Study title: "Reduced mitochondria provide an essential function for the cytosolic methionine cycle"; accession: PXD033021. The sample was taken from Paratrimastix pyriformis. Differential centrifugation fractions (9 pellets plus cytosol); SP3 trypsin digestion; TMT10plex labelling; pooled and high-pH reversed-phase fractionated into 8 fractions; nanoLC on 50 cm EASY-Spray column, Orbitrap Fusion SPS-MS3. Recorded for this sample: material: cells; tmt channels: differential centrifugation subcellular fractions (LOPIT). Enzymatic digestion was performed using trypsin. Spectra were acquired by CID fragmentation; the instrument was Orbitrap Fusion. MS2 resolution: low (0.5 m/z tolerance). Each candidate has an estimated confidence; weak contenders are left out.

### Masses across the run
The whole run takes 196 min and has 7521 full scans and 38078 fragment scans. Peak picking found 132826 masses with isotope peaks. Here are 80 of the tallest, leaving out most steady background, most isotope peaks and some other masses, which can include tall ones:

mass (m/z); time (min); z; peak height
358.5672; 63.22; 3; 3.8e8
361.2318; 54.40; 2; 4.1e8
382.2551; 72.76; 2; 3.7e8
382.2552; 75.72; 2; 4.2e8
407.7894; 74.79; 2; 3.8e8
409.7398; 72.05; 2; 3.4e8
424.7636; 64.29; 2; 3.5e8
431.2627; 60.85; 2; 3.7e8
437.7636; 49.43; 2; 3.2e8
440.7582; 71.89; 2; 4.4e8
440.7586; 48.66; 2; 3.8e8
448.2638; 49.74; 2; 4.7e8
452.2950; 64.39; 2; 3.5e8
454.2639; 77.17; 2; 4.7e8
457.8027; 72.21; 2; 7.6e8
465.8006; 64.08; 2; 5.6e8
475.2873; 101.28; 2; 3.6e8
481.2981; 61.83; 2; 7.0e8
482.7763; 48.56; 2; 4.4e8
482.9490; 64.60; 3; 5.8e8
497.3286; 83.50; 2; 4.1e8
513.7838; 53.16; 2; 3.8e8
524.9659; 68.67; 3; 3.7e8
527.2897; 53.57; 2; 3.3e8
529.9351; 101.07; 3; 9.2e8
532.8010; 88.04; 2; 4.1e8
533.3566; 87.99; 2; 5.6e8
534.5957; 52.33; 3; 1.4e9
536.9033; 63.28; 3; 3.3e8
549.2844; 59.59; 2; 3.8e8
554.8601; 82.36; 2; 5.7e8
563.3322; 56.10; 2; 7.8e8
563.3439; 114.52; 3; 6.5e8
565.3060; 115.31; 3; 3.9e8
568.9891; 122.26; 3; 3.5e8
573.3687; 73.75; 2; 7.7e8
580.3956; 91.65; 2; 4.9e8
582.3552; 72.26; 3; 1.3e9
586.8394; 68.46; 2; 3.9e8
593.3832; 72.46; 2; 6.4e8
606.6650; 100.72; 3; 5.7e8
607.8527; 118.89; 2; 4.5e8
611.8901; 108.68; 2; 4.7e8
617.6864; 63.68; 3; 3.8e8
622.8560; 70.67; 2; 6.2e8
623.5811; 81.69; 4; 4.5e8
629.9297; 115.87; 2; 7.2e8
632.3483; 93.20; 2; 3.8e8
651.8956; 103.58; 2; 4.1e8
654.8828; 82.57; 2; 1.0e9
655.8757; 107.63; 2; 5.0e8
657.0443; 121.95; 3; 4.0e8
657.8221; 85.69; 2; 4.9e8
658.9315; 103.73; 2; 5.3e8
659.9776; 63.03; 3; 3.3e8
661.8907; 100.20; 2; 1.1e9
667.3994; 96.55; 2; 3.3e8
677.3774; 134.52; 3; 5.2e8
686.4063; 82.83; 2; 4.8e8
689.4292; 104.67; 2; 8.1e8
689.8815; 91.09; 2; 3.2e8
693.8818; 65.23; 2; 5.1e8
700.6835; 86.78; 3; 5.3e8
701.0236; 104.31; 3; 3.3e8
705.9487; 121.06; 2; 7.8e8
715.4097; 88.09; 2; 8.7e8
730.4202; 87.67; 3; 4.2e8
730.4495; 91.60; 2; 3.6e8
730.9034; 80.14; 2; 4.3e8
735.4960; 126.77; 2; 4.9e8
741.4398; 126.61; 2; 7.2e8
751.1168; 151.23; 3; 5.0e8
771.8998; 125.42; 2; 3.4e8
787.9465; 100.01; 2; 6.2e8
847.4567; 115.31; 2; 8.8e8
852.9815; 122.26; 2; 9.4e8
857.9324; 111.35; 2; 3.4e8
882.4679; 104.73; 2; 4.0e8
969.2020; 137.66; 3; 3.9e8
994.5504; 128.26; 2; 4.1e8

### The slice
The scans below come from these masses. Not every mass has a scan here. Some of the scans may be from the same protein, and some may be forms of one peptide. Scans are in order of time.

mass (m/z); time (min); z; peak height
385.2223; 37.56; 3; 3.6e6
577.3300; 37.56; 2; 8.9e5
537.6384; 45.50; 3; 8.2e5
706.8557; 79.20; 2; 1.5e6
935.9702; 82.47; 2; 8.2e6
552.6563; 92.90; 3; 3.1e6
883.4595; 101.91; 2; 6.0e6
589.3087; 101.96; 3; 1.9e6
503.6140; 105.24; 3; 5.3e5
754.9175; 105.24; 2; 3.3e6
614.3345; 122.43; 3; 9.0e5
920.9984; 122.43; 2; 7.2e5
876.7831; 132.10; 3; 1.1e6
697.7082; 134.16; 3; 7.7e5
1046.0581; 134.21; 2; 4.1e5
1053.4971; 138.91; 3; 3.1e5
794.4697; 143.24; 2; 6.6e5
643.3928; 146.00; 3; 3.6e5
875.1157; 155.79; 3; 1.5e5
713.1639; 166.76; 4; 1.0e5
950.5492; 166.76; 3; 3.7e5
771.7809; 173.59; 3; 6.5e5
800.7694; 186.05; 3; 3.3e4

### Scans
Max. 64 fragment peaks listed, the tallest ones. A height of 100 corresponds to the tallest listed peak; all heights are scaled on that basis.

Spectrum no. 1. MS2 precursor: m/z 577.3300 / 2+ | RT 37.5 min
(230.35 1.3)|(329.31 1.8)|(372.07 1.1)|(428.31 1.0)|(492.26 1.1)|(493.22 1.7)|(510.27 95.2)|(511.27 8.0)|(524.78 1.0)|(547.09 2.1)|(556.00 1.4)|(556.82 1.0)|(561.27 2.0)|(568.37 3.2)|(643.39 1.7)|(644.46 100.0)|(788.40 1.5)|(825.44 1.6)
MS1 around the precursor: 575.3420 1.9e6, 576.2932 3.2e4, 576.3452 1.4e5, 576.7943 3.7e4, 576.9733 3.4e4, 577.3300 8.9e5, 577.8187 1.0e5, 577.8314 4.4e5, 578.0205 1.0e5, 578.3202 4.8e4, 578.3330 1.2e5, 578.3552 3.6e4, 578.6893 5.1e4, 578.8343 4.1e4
Labelled peaks: b4 = 644.46, y4 = 510.27, precursor-18(2+) = 568.37
Proposed sequence: [TMT6plex]-VVTDPHTR
Estimated confidence: 90%
Source protein: RNA-binding protein (PAPYR_9754, A0ABQ8U7G9)

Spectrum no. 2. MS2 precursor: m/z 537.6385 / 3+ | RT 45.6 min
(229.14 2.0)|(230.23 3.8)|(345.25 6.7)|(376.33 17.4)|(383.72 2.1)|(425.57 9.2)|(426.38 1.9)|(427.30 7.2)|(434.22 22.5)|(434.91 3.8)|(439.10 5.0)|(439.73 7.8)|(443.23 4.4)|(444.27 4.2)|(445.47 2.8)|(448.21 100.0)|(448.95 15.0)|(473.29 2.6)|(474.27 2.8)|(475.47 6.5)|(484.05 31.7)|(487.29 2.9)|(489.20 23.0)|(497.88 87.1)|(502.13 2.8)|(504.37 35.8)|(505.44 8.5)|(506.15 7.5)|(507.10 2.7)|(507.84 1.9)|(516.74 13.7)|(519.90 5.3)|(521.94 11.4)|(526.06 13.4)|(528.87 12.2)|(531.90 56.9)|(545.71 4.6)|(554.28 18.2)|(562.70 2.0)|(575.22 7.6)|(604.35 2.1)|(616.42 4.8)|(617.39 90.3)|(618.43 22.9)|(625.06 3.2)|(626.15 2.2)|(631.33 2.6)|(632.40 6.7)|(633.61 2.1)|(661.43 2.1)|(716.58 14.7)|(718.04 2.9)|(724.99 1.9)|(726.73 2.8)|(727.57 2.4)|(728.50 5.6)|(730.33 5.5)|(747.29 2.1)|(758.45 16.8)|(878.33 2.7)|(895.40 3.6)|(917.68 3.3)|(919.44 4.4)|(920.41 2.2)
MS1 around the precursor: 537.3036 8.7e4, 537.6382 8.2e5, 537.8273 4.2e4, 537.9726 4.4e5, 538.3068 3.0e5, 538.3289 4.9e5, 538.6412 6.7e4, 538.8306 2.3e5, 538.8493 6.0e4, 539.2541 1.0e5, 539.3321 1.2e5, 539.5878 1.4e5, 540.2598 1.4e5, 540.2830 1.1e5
Labelled peaks: b6(2+) = 448.21, y3 = 617.39, b7(2+) = 497.88, precursor-18(3+) = 531.90, y2 = 504.37, y6(2+) = 484.05, b7-18(2+) or b7-17(2+) = 489.20, b8(2+) = 554.28, y1 = 376.33, b5 = 758.45, y4 = 716.58, y2 M+1 = 505.44, y5(2+) = 427.30, b1 = 345.25, b6 = 895.40, b2 = 473.29
Proposed sequence: [TMT6plex]-DQNGNHVIQK[TMT6plex]
Estimated confidence: 99%
Source protein: Pumilio 5 (PAPYR_7762, A0ABQ8UDS5)

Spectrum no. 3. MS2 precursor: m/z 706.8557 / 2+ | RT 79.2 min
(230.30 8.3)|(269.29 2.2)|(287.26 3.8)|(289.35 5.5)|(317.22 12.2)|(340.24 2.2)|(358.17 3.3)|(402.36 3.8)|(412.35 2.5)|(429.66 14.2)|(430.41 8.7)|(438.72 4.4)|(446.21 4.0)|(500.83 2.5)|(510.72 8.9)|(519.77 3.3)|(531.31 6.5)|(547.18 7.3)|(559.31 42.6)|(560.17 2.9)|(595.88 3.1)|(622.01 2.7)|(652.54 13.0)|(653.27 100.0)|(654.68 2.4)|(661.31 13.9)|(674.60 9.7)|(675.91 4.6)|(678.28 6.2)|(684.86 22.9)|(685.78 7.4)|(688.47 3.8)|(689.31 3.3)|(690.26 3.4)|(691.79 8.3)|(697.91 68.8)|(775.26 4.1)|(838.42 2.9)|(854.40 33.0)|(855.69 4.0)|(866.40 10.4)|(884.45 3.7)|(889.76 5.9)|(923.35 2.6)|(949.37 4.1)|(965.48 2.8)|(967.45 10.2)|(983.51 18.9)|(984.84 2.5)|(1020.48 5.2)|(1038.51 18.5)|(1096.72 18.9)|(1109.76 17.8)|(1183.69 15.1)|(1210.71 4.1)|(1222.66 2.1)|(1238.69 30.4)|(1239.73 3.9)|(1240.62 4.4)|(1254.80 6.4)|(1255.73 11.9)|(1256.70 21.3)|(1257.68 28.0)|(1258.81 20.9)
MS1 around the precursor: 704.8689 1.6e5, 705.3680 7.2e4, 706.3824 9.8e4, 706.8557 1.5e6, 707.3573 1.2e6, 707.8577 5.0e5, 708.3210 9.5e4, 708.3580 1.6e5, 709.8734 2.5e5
Labelled peaks: precursor-18(2+) = 697.91, b3 = 559.31, y7 = 854.40, b9 = 1238.69, y9 = 1096.72, y8 = 983.51, b7 = 1038.51, b1 = 317.22, b5 = 866.40, b6 = 967.45, b2 = 430.41, a3 = 531.31, a1 = 289.35, b7-18 = 1020.48, a9 = 1210.71, y4 = 446.21, b9 M+1 = 1239.73, a2 = 402.36, b4-18 = 688.47, y6-17 = 690.26, y3-17 = 358.17, b3 M+1 = 560.17, a5 = 838.42, y8-18 = 965.48, b2-18 = 412.35
Proposed sequence: [TMT6plex]-SLEFC[Carbamidomethyl]TAAER
Estimated confidence: 99%
Source protein: Pumilio 5 (PAPYR_7762, A0ABQ8UDS5)

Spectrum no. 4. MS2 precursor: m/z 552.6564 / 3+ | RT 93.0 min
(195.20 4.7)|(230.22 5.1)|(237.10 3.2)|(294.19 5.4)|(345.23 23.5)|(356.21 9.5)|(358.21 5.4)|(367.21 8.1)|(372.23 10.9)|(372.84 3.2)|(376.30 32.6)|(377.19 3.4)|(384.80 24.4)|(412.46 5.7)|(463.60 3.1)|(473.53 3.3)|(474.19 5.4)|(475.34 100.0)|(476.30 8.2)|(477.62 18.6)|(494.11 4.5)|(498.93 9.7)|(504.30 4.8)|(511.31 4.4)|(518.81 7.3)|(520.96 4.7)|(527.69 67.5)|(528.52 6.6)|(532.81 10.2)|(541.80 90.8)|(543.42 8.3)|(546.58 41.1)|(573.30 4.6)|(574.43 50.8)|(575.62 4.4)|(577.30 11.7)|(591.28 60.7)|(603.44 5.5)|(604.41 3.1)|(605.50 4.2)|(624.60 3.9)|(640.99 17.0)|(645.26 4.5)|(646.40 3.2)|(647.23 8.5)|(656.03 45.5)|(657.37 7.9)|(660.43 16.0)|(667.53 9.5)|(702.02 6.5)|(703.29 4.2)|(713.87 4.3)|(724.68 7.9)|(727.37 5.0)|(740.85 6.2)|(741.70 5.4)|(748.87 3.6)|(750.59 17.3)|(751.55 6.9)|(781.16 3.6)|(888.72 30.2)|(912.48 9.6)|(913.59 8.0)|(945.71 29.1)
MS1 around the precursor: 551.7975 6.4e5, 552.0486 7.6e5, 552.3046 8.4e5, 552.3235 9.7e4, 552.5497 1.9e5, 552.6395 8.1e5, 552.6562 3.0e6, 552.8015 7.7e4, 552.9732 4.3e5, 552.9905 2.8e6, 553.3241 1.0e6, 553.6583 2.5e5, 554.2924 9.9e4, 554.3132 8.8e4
Labelled peaks: y2 = 475.34, b8(2+) = 541.80, b9(2+) = 591.28, y3 = 574.43, precursor-18(3+) = 546.58, y1 = 376.30, y5(2+) = 384.80, b10(2+) = 640.99, b4 = 660.43, b8-18(2+) = 532.81, y7(2+) = 498.93, y4(2+) = 356.21, y2 M+1 = 476.30, y10(2+) = 657.37, y3 M+1 = 575.62, y1 M+1 = 377.19
Proposed sequence: [TMT6plex]-LMGELDGHVVK[TMT6plex]
Estimated confidence: 95%
Source protein: Pumilio 5 (PAPYR_7762, A0ABQ8UDS5)

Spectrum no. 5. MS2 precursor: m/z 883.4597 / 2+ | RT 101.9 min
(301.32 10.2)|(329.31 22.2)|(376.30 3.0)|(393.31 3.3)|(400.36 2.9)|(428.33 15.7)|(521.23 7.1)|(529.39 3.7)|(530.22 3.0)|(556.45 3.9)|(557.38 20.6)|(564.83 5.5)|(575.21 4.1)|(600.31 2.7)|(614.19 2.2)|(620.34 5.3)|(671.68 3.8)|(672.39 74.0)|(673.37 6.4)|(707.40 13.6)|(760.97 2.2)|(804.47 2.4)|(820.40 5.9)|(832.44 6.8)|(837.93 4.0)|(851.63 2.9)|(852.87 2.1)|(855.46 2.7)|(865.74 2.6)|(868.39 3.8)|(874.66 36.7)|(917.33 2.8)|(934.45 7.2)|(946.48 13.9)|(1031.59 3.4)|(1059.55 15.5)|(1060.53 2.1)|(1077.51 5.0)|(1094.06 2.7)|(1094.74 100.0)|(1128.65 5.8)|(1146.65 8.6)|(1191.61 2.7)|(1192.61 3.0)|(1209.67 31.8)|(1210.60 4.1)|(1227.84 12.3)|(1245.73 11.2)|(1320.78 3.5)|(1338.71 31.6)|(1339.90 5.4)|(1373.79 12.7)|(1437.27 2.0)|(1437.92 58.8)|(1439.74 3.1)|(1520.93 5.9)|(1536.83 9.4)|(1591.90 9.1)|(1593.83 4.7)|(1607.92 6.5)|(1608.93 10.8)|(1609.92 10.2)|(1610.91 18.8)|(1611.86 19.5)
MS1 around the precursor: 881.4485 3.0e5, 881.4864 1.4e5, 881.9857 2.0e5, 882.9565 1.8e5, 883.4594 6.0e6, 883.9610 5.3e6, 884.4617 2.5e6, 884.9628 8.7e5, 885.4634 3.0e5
Labelled peaks: y9 = 1094.74, b4 = 672.39, y12 = 1437.92, precursor-18(2+) = 874.66, y10 = 1209.67, y11 = 1338.71, b1 = 329.31, b3 = 557.38, b2 = 428.33, b7 = 1059.55, b6 = 946.48, y6 = 707.40, b10 = 1373.79, b9-18 = 1227.84, b9 = 1245.73, a1 = 301.32, b12 = 1591.90, b8 = 1146.65, y8 = 934.45, y4 = 521.23, b5 = 832.44, b4 M+1 = 673.37, y7 = 820.40, b11 = 1520.93, b8-18 = 1128.65, y11 M+1 = 1339.90, y5 = 620.34, y9-17 = 1077.51, y10 M+1 = 1210.60, a3 = 529.39, y11-18 = 1320.78, a7 = 1031.59, y3 = 393.31, y3-17 = 376.30, y10-17 = 1192.61, a2 = 400.36, y10-18 = 1191.61, a5 = 804.47, b7 M+1 = 1060.53
Proposed sequence: [TMT6plex]-VVEDC[Carbamidomethyl]NLSVQFAR
Estimated confidence: 99%
Source protein: RNA-binding protein (PAPYR_9754, A0ABQ8U7G9)

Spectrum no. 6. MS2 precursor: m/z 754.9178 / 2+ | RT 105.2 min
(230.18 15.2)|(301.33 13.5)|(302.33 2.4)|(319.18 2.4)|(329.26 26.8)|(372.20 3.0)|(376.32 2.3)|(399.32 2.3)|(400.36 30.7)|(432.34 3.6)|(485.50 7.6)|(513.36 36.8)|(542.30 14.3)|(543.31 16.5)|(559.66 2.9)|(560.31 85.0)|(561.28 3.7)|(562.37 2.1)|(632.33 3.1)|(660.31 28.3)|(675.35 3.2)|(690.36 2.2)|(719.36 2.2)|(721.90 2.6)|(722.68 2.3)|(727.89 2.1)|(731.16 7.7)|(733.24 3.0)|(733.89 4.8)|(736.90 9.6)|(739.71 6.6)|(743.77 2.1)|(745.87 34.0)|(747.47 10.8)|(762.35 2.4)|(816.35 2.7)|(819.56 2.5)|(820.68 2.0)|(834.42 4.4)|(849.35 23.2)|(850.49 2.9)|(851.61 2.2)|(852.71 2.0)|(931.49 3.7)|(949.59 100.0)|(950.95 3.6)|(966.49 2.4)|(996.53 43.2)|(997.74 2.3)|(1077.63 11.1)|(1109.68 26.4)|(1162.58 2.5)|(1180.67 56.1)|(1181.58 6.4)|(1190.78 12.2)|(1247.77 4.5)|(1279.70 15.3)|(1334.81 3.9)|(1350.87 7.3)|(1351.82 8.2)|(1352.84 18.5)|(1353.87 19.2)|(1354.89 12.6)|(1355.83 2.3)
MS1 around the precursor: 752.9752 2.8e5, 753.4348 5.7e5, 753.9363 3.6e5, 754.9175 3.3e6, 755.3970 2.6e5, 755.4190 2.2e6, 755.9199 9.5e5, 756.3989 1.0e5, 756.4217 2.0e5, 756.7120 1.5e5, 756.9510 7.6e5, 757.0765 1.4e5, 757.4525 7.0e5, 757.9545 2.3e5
Labelled peaks: b7 = 949.59, y5 = 560.31, y11 = 1180.67, y9 = 996.53, b3 = 513.36, precursor-18(2+) = 745.87, b2 = 400.36, b4 = 660.31, b1 = 329.26, y10 = 1109.68, y8 = 849.35, y5-17 = 543.31, y5-18 = 542.30, a1 = 301.33, b9 = 1190.78, b8 = 1077.63, b5 = 747.47, a3 = 485.50, y11 M+1 = 1181.58, b10 = 1247.77, b6 = 834.42, b11 = 1334.81, y5 M+1 = 561.28, b7-18 = 931.49, y4 = 432.34, y6 = 675.35, y8 M+1 = 850.49, y3 = 319.18, y7 = 762.35
Proposed sequence: [TMT6plex]-VALFSSDQLGSR
Estimated confidence: 99%
Source protein: Pumilio 5 (PAPYR_7762, A0ABQ8UDS5)

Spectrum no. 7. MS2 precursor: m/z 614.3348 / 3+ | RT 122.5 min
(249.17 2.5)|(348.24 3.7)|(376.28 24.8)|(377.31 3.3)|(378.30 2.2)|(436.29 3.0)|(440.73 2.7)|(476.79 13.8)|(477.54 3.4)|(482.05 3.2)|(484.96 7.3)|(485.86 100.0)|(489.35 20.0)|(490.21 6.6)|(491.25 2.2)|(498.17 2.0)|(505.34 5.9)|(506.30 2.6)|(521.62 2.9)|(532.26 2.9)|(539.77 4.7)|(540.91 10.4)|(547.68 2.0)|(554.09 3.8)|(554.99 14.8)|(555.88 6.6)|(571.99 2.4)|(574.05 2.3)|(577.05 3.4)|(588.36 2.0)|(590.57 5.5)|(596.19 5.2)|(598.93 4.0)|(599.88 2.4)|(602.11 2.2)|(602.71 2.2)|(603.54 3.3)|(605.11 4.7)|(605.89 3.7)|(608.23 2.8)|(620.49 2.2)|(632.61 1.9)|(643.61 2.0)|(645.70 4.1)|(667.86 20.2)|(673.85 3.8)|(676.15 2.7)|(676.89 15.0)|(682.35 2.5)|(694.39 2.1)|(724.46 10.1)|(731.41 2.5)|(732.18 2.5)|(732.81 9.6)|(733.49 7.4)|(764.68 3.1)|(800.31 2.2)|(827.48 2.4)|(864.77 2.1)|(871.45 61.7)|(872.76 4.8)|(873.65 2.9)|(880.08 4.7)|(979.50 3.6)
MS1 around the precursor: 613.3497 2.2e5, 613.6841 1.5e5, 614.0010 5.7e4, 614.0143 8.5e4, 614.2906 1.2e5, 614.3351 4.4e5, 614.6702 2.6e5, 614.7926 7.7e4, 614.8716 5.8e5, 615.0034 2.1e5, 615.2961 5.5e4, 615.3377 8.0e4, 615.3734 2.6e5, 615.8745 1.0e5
Labelled peaks: y6(2+) = 485.86, b5 = 871.45, y1 = 376.28, b9-18(2+) = 667.86, y2 = 489.35, b9(2+) = 676.89, y6-18(2+) = 476.79, b10-18(2+) = 724.46, y2 M+1 = 490.21, y3 = 590.57, y1 M+1 = 377.31, b4 = 800.31
Proposed sequence: [TMT6plex]-EDYYAPPWTLK[TMT6plex]
Estimated confidence: 95%
Source protein: Uncharacterized protein (PAPYR_7940, A0ABQ8UBR1)

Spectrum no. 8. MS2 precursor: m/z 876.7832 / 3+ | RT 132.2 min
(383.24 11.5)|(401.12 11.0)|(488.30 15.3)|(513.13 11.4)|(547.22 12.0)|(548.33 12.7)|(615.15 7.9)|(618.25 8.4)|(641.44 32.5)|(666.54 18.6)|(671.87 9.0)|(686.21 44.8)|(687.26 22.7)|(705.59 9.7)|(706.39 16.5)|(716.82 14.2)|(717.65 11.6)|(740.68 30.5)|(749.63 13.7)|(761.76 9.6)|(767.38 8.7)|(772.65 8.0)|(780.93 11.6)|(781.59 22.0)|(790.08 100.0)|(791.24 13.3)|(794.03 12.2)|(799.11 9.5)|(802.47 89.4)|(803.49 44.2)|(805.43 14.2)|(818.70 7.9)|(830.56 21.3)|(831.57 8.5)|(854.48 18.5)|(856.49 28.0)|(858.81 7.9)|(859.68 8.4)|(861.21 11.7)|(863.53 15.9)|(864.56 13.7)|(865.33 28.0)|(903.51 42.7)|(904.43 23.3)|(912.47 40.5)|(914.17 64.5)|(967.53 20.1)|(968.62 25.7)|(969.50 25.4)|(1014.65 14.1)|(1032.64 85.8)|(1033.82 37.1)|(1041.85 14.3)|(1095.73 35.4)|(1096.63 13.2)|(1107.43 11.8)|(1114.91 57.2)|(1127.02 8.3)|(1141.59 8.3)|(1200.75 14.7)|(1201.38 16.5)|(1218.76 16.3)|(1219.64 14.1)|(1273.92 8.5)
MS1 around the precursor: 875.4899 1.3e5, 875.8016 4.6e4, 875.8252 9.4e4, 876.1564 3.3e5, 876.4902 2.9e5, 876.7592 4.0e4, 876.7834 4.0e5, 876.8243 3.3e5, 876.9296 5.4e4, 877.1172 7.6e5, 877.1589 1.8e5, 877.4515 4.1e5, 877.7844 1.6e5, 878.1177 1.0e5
Labelled peaks: no ion series assigned
Proposed sequence: no reliable match

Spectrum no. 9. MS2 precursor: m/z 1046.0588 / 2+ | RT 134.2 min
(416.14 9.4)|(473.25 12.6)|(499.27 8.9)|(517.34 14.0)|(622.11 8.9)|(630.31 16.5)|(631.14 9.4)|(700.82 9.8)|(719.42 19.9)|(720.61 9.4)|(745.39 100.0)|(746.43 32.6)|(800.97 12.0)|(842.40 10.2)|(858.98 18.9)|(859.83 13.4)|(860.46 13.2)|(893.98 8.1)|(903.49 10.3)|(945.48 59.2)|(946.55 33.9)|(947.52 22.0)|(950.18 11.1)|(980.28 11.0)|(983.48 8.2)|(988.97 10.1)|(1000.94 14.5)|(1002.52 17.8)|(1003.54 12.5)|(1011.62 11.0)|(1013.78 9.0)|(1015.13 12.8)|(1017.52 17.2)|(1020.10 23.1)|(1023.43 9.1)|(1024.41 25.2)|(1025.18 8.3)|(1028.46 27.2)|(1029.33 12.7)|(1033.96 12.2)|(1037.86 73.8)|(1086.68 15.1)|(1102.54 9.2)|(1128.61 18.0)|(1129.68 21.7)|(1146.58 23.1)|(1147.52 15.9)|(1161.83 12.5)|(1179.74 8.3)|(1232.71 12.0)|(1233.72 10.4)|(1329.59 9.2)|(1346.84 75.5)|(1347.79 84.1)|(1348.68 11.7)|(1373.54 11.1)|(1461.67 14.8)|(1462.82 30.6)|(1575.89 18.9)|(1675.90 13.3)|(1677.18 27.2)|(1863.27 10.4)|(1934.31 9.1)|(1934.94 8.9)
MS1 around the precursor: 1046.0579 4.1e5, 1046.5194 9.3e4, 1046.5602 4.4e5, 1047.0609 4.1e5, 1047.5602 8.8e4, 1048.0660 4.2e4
Labelled peaks: b5 = 745.39, y11 = 1346.84, precursor-17(2+) = 1037.86, y8 = 945.48, y8 M+1 = 946.55, b5 M+1 = 746.43, b7-17 = 1028.46, b8 = 1146.58, y6 = 719.42, b8-18 = 1128.61, a7 = 1017.52, b4 = 630.31, b8 M+1 = 1147.52, y12 = 1461.67, b3 = 517.34, y14 = 1675.90, b7-17 M+1 = 1029.33, y8(2+) = 473.25, y10 = 1232.71, y10 M+1 = 1233.72, b6-17 = 842.40, b2 = 416.14, y6 M+1 = 720.61, y11-17 = 1329.59, b3-18 = 499.27
Proposed sequence: [TMT6plex]-SVTLDNWTPEQVAVFR
Estimated confidence: 90%
Source protein: Zinc finger protein (PAPYR_801, A0ABQ8UUI6)

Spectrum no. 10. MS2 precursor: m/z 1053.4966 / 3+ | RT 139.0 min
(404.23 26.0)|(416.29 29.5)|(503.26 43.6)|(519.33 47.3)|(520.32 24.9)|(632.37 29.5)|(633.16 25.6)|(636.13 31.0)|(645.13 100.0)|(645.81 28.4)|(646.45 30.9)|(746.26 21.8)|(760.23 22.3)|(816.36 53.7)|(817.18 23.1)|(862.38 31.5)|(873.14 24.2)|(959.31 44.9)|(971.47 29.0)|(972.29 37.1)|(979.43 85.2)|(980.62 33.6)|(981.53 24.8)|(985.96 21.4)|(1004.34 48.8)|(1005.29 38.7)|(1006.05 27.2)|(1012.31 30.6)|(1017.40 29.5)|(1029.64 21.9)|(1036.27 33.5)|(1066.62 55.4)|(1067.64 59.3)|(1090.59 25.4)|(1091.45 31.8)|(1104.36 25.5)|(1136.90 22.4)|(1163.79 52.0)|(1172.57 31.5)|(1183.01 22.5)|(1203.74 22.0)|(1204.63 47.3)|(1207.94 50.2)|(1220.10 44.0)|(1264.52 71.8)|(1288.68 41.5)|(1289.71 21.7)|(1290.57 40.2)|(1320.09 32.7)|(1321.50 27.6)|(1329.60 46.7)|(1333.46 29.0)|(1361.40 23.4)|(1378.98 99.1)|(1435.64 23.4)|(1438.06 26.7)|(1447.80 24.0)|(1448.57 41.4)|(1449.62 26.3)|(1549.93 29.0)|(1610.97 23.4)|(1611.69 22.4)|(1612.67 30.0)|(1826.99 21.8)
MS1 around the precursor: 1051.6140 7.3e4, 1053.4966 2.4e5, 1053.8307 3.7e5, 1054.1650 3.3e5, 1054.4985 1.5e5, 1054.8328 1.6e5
Labelled peaks: y8 = 979.43, b19(2+) = 1264.52, y9 = 1066.62, y7 = 816.36, b18(2+) = 1207.94, b6 = 1004.34, y4 = 519.33, b2 = 503.26, b9 = 1288.68, b6 M+1 = 1005.29, y8 M+1 = 980.62, y14(2+) = 862.38, b1 = 416.29, y5 = 632.37, y16(2+) = 971.47, y3 = 404.23, b16(2+) = 1090.59, y12 = 1447.80, y13 = 1610.97, b10 = 1435.64, y7 M+1 = 817.18, b4 = 760.23, y10 = 1203.74, b13 = 1826.99, b9 M+1 = 1289.71
Proposed sequence: [TMT6plex]-WSPC[Carbamidomethyl]EDVNAFLYDEHSYAIIDTQR
Estimated confidence: 99%
Source protein: Uncharacterized protein (PAPYR_7940, A0ABQ8UBR1)

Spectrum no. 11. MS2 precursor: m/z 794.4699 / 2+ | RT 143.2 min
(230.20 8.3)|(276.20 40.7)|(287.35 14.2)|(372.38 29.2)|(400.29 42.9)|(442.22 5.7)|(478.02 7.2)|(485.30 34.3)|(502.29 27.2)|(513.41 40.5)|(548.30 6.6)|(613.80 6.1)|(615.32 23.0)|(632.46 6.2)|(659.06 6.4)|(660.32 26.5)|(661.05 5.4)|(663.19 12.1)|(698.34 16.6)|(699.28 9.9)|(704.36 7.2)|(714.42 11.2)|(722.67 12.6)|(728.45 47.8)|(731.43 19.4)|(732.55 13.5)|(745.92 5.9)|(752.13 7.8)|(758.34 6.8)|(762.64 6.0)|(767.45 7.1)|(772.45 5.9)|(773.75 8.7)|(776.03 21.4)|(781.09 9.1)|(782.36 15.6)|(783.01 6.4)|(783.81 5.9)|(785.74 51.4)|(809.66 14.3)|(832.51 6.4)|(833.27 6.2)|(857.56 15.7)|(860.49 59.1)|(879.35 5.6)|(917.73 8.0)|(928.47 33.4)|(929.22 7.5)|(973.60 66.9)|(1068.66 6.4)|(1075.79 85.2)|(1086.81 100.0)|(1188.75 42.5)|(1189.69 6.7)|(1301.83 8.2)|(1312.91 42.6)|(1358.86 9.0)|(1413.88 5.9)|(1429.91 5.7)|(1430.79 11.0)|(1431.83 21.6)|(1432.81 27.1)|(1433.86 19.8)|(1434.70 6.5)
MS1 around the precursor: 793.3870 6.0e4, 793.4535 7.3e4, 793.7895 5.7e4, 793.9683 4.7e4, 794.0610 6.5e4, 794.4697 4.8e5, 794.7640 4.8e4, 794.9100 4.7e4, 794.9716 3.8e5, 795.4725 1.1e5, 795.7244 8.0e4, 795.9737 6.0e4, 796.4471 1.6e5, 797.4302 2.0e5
Labelled peaks: b8 = 1086.81, y9 = 1075.79, b7 = 973.60, b6 = 860.49, precursor-18(2+) = 785.74, y6 = 728.45, b2 = 400.29, b10 = 1312.91, y10 = 1188.75, y2 = 276.20, b3 = 513.41, a3 = 485.30, y8 = 928.47, a2 = 372.38, y4 = 502.29, b4 = 660.32, y5 = 615.32, b5 = 731.43, y7 = 857.56, b1 = 287.35, y11 = 1301.83, y10 M+1 = 1189.69, a6 = 832.51, b8-18 = 1068.66, a4 = 632.46, b11 = 1413.88
Proposed sequence: [TMT6plex]-GLIFAEILPETR
Estimated confidence: 99%
Source protein: Pumilio 5 (PAPYR_7762, A0ABQ8UDS5)

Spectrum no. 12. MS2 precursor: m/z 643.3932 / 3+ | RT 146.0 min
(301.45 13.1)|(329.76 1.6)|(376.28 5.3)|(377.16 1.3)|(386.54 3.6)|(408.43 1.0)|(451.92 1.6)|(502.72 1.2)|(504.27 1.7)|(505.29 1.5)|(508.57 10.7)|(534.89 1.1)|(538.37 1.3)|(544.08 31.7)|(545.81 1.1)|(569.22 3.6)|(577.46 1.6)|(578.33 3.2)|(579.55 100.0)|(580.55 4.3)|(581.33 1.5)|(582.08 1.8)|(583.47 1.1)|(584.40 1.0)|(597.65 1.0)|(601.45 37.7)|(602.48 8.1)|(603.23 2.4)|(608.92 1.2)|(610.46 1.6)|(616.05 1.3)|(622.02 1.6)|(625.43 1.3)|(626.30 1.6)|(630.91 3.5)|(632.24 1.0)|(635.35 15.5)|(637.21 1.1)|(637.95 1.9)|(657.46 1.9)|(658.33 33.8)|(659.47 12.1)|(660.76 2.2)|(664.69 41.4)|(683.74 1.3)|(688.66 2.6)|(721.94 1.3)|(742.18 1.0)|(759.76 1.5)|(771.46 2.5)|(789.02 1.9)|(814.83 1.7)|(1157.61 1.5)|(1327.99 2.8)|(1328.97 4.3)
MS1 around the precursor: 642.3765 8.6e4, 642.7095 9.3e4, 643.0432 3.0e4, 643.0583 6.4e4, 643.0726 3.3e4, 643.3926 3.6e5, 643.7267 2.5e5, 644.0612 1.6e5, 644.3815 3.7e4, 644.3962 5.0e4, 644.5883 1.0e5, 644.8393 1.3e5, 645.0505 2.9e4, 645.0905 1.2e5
Labelled peaks: b9(2+) = 579.55, b11(2+) = 664.69, y3 = 601.45, y4 = 658.33, b8(2+) = 544.08, y10(2+) = 635.35, y3(2+) = 301.45, y4 M+1 = 659.47, b7(2+) = 508.57, y3 M+1 = 602.48, y1 = 376.28, y5(2+) = 386.54, b11 = 1327.99, y1 M+1 = 377.16
Proposed sequence: [TMT6plex]-YLGPELLAALGPQK[TMT6plex]
Estimated confidence: 99%
Source protein: CLIP-associating protein 1-B (PAPYR_1317, A0ABQ8UWK9)

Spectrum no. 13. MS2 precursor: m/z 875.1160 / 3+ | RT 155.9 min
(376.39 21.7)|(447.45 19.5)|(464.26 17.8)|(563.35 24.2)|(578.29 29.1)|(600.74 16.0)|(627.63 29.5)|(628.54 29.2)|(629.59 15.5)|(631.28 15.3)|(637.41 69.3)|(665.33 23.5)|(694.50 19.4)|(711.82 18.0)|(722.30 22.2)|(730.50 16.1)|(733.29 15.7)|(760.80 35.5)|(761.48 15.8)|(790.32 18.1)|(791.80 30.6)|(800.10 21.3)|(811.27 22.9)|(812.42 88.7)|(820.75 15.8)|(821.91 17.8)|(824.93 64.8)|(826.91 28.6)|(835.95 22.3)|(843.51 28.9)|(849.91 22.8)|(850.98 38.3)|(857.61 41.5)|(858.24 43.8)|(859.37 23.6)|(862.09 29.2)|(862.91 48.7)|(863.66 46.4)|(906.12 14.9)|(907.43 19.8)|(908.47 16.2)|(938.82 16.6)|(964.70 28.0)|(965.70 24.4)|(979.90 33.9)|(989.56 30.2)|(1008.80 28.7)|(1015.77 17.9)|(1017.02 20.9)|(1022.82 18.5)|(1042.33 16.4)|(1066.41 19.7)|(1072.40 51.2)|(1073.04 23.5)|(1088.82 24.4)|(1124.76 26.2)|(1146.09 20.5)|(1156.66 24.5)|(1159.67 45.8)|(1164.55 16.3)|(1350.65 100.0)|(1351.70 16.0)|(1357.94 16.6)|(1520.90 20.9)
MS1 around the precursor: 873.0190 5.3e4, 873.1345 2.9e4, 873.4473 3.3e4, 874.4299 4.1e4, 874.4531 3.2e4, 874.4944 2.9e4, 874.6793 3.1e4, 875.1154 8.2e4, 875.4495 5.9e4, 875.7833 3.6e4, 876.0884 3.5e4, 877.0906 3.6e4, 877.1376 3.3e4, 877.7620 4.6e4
Labelled peaks: b10 = 1350.65, y5 = 812.42, y9(2+) = 637.41, y18(3+) = 760.80, b15(2+) = 979.90, y3 = 578.29, b18(2+) = 1124.76, y4 = 665.33, b13(2+) = 849.91, y1 = 376.39, y6-18 = 907.43, y2 = 447.45, b8 = 1164.55, y11(2+) = 730.50, b10 M+1 = 1351.70
Proposed sequence: [TMT6plex]-DAIFDEMLADPNHLFSMAK[TMT6plex]
Estimated confidence: 99%
Source protein: Pumilio 5 (PAPYR_7762, A0ABQ8UDS5)

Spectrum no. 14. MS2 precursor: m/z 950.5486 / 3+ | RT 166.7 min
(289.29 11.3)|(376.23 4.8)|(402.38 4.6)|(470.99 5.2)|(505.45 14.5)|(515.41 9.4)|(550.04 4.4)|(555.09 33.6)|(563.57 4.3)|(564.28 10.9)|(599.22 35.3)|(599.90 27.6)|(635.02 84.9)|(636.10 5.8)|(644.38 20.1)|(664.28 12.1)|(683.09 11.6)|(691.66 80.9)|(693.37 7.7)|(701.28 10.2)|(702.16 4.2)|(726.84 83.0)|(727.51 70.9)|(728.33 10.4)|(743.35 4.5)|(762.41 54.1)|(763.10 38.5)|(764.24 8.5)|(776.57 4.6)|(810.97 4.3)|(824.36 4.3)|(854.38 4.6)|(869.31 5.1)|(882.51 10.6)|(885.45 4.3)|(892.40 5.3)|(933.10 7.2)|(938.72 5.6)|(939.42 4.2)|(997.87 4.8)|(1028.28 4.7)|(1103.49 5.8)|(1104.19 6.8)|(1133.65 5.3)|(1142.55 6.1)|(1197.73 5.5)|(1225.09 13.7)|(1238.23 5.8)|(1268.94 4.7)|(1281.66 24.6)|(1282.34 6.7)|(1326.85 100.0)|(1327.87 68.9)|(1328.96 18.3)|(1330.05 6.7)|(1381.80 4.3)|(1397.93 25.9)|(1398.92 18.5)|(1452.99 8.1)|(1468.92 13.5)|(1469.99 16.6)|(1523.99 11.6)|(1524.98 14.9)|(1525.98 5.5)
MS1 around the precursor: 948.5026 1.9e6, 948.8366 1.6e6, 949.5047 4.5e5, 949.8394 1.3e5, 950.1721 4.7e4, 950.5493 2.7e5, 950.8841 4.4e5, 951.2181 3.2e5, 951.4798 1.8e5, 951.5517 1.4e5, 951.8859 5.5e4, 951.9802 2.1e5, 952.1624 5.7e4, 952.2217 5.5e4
Labelled peaks: y12 = 1326.85, b12(2+) = 635.02, b14(2+) = 726.84, b13(2+) = 691.66, y12 M+1 = 1327.87, b15(2+) = 762.41, y13 = 1397.93, b25(2+) = 1281.66, y5 = 644.38, y13 M+1 = 1398.92, b24(2+) = 1225.09, y14 = 1468.92, y12(2+) = 664.28, b15 = 1523.99, y2 = 289.29, y4 = 515.41, b14 = 1452.99, b11 = 1197.73, b20(2+) = 997.87, b12 = 1268.94, y3 = 402.38, b13 = 1381.80
Proposed sequence: [TMT6plex]-ASIVTPAASVAAIAAPSGQTLVELLNR
Estimated confidence: 99%
Source protein: Uncharacterized protein (PAPYR_7940, A0ABQ8UBR1)

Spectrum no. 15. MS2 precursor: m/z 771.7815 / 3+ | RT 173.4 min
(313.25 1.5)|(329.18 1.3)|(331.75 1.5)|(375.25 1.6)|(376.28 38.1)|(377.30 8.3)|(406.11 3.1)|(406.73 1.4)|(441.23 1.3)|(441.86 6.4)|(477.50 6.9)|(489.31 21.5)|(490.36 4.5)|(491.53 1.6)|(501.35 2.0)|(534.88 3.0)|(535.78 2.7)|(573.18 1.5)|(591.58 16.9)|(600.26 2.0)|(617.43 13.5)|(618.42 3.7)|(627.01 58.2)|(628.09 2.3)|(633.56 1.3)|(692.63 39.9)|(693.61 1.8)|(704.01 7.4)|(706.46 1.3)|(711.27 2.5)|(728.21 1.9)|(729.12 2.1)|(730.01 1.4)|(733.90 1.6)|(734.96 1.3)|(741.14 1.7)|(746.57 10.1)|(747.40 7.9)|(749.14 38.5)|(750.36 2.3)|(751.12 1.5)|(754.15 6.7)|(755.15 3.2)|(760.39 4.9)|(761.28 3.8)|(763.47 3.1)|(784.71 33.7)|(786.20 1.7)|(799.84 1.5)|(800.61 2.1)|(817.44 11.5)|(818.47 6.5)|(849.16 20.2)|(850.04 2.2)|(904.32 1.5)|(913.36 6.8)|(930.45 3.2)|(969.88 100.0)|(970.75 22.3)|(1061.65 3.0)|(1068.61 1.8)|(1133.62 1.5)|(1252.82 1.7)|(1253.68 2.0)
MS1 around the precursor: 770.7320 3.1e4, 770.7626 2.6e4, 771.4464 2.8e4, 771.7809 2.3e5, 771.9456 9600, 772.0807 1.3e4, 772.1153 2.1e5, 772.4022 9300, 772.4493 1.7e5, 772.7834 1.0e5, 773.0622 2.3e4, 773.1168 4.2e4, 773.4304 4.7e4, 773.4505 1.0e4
Labelled peaks: b18(2+) = 969.88, b12(2+) = 627.01, b13(2+) = 692.63, b14(2+) = 749.14, y1 = 376.28, b15(2+) = 784.71, y2 = 489.31, b16(2+) = 849.16, b11(2+) = 591.58, y3 = 617.43, y5 = 817.44, y4 = 746.57, y1 M+1 = 377.30, b9(2+) = 477.50, y5 M+1 = 818.47, y2 M+1 = 490.36, y3 M+1 = 618.42, y6 = 930.45, y7 = 1061.65, b10(2+) = 534.88, b3 = 501.35, b10 = 1068.61
Proposed sequence: [TMT6plex]-VATPAAAAADLAMLAEQLK[TMT6plex]
Estimated confidence: 99%
Source protein: Ubiquitin-like modifier-activating enzyme 5 (PAPYR_6723, A0ABQ8ULP4)

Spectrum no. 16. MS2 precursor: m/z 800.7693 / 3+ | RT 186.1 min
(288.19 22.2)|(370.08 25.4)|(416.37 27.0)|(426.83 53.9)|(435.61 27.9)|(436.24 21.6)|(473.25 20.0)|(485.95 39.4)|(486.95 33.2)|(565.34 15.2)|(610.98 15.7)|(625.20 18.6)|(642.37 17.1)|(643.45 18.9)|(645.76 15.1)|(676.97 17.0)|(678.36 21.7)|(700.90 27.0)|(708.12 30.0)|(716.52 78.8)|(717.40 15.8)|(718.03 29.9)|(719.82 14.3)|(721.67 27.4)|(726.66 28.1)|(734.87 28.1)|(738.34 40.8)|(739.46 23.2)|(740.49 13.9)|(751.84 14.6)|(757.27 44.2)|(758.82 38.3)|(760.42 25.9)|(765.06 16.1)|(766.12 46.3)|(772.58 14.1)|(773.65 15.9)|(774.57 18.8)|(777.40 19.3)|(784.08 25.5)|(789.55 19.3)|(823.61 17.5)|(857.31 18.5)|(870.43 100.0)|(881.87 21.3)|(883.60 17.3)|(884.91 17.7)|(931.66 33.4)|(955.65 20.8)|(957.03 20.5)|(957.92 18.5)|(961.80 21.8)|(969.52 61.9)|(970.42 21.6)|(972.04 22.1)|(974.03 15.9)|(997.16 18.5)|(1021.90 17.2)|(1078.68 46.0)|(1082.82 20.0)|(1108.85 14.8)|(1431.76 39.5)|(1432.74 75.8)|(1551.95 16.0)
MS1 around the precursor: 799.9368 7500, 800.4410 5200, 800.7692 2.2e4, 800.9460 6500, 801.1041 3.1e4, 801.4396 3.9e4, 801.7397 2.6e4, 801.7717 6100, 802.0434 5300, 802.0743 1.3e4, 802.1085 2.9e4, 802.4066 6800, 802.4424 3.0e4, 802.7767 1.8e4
Labelled peaks: b7 = 870.43, y12(2+) = 716.52, b8 = 969.52, y13(2+) = 766.12, b6 = 757.27, y12 = 1431.76, y4 = 416.37, b8 M+1 = 970.42, b14-18(2+) = 881.87, b15-18(2+) = 955.65, y5 = 473.25, b17(2+) = 1021.90, a5 = 642.37
Proposed sequence: [TMT6plex]-AQGAISLVPW[Trp->Kynurenin]FFETFGGIAR
Estimated confidence: 35%
Source protein: Uncharacterized protein (PAPYR_7940, A0ABQ8UBR1), if the peptide is right

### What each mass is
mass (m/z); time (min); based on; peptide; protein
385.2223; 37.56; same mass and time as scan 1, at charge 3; [TMT6plex]-VVTDPHTR; RNA-binding protein (A0ABQ8U7G9)
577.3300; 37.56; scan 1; [TMT6plex]-VVTDPHTR; RNA-binding protein (A0ABQ8U7G9)
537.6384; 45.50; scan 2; [TMT6plex]-DQNGNHVIQK[TMT6plex]; Pumilio 5 (A0ABQ8UDS5)
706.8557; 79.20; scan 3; [TMT6plex]-SLEFC[Carbamidomethyl]TAAER; Pumilio 5 (A0ABQ8UDS5)
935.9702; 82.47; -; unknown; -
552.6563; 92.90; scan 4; [TMT6plex]-LMGELDGHVVK[TMT6plex]; Pumilio 5 (A0ABQ8UDS5)
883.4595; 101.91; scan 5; [TMT6plex]-VVEDC[Carbamidomethyl]NLSVQFAR; RNA-binding protein (A0ABQ8U7G9)
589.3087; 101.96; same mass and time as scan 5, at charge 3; [TMT6plex]-VVEDC[Carbamidomethyl]NLSVQFAR; RNA-binding protein (A0ABQ8U7G9)
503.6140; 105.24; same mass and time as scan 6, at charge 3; [TMT6plex]-VALFSSDQLGSR; Pumilio 5 (A0ABQ8UDS5)
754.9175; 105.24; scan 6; [TMT6plex]-VALFSSDQLGSR; Pumilio 5 (A0ABQ8UDS5)
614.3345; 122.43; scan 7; [TMT6plex]-EDYYAPPWTLK[TMT6plex]; Uncharacterized protein (A0ABQ8UBR1)
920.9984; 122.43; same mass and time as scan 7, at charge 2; [TMT6plex]-EDYYAPPWTLK[TMT6plex]; Uncharacterized protein (A0ABQ8UBR1)
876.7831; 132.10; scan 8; unknown; -
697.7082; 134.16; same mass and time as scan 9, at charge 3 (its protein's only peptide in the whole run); [TMT6plex]-SVTLDNWTPEQVAVFR; Zinc finger protein (A0ABQ8UUI6) (rests on one peptide)
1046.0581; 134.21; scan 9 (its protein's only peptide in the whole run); [TMT6plex]-SVTLDNWTPEQVAVFR; Zinc finger protein (A0ABQ8UUI6) (rests on one peptide)
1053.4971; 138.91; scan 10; [TMT6plex]-WSPC[Carbamidomethyl]EDVNAFLYDEHSYAIIDTQR; Uncharacterized protein (A0ABQ8UBR1)
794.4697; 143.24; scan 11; [TMT6plex]-GLIFAEILPETR; Pumilio 5 (A0ABQ8UDS5)
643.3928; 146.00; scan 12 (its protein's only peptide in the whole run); [TMT6plex]-YLGPELLAALGPQK[TMT6plex]; CLIP-associating protein 1-B (A0ABQ8UWK9) (rests on one peptide)
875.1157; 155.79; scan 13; [TMT6plex]-DAIFDEMLADPNHLFSMAK[TMT6plex]; Pumilio 5 (A0ABQ8UDS5)
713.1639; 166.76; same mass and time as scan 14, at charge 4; [TMT6plex]-ASIVTPAASVAAIAAPSGQTLVELLNR; Uncharacterized protein (A0ABQ8UBR1)
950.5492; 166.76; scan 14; [TMT6plex]-ASIVTPAASVAAIAAPSGQTLVELLNR; Uncharacterized protein (A0ABQ8UBR1)
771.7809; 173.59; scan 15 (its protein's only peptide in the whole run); [TMT6plex]-VATPAAAAADLAMLAEQLK[TMT6plex]; Ubiquitin-like modifier-activating enzyme 5 (A0ABQ8ULP4) (rests on one peptide)
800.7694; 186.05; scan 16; [TMT6plex]-AQGAISLVPW[Trp->Kynurenin]FFETFGGIAR (only a guess); Uncharacterized protein (A0ABQ8UBR1), if the peptide is right

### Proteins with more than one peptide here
- Scans 1 and 5: 2 peptides of RNA-binding protein (PAPYR_9754, A0ABQ8U7G9). These scans cover residues 65-72 and 99-111 of its 237 residues.
- Scans 2, 3, 4, 6, 11 and 13: 6 peptides of Pumilio 5 (PAPYR_7762, A0ABQ8UDS5). These scans cover residues 537-548, 563-574, 637-647, 651-660 and 790-818 of its 916 residues.
- Scans 7, 10 and 14: 3 peptides of Uncharacterized protein (PAPYR_7940, A0ABQ8UBR1). These scans cover residues 91-117, 209-232 and 260-270 of its 713 residues. Scan 16 may belong here too.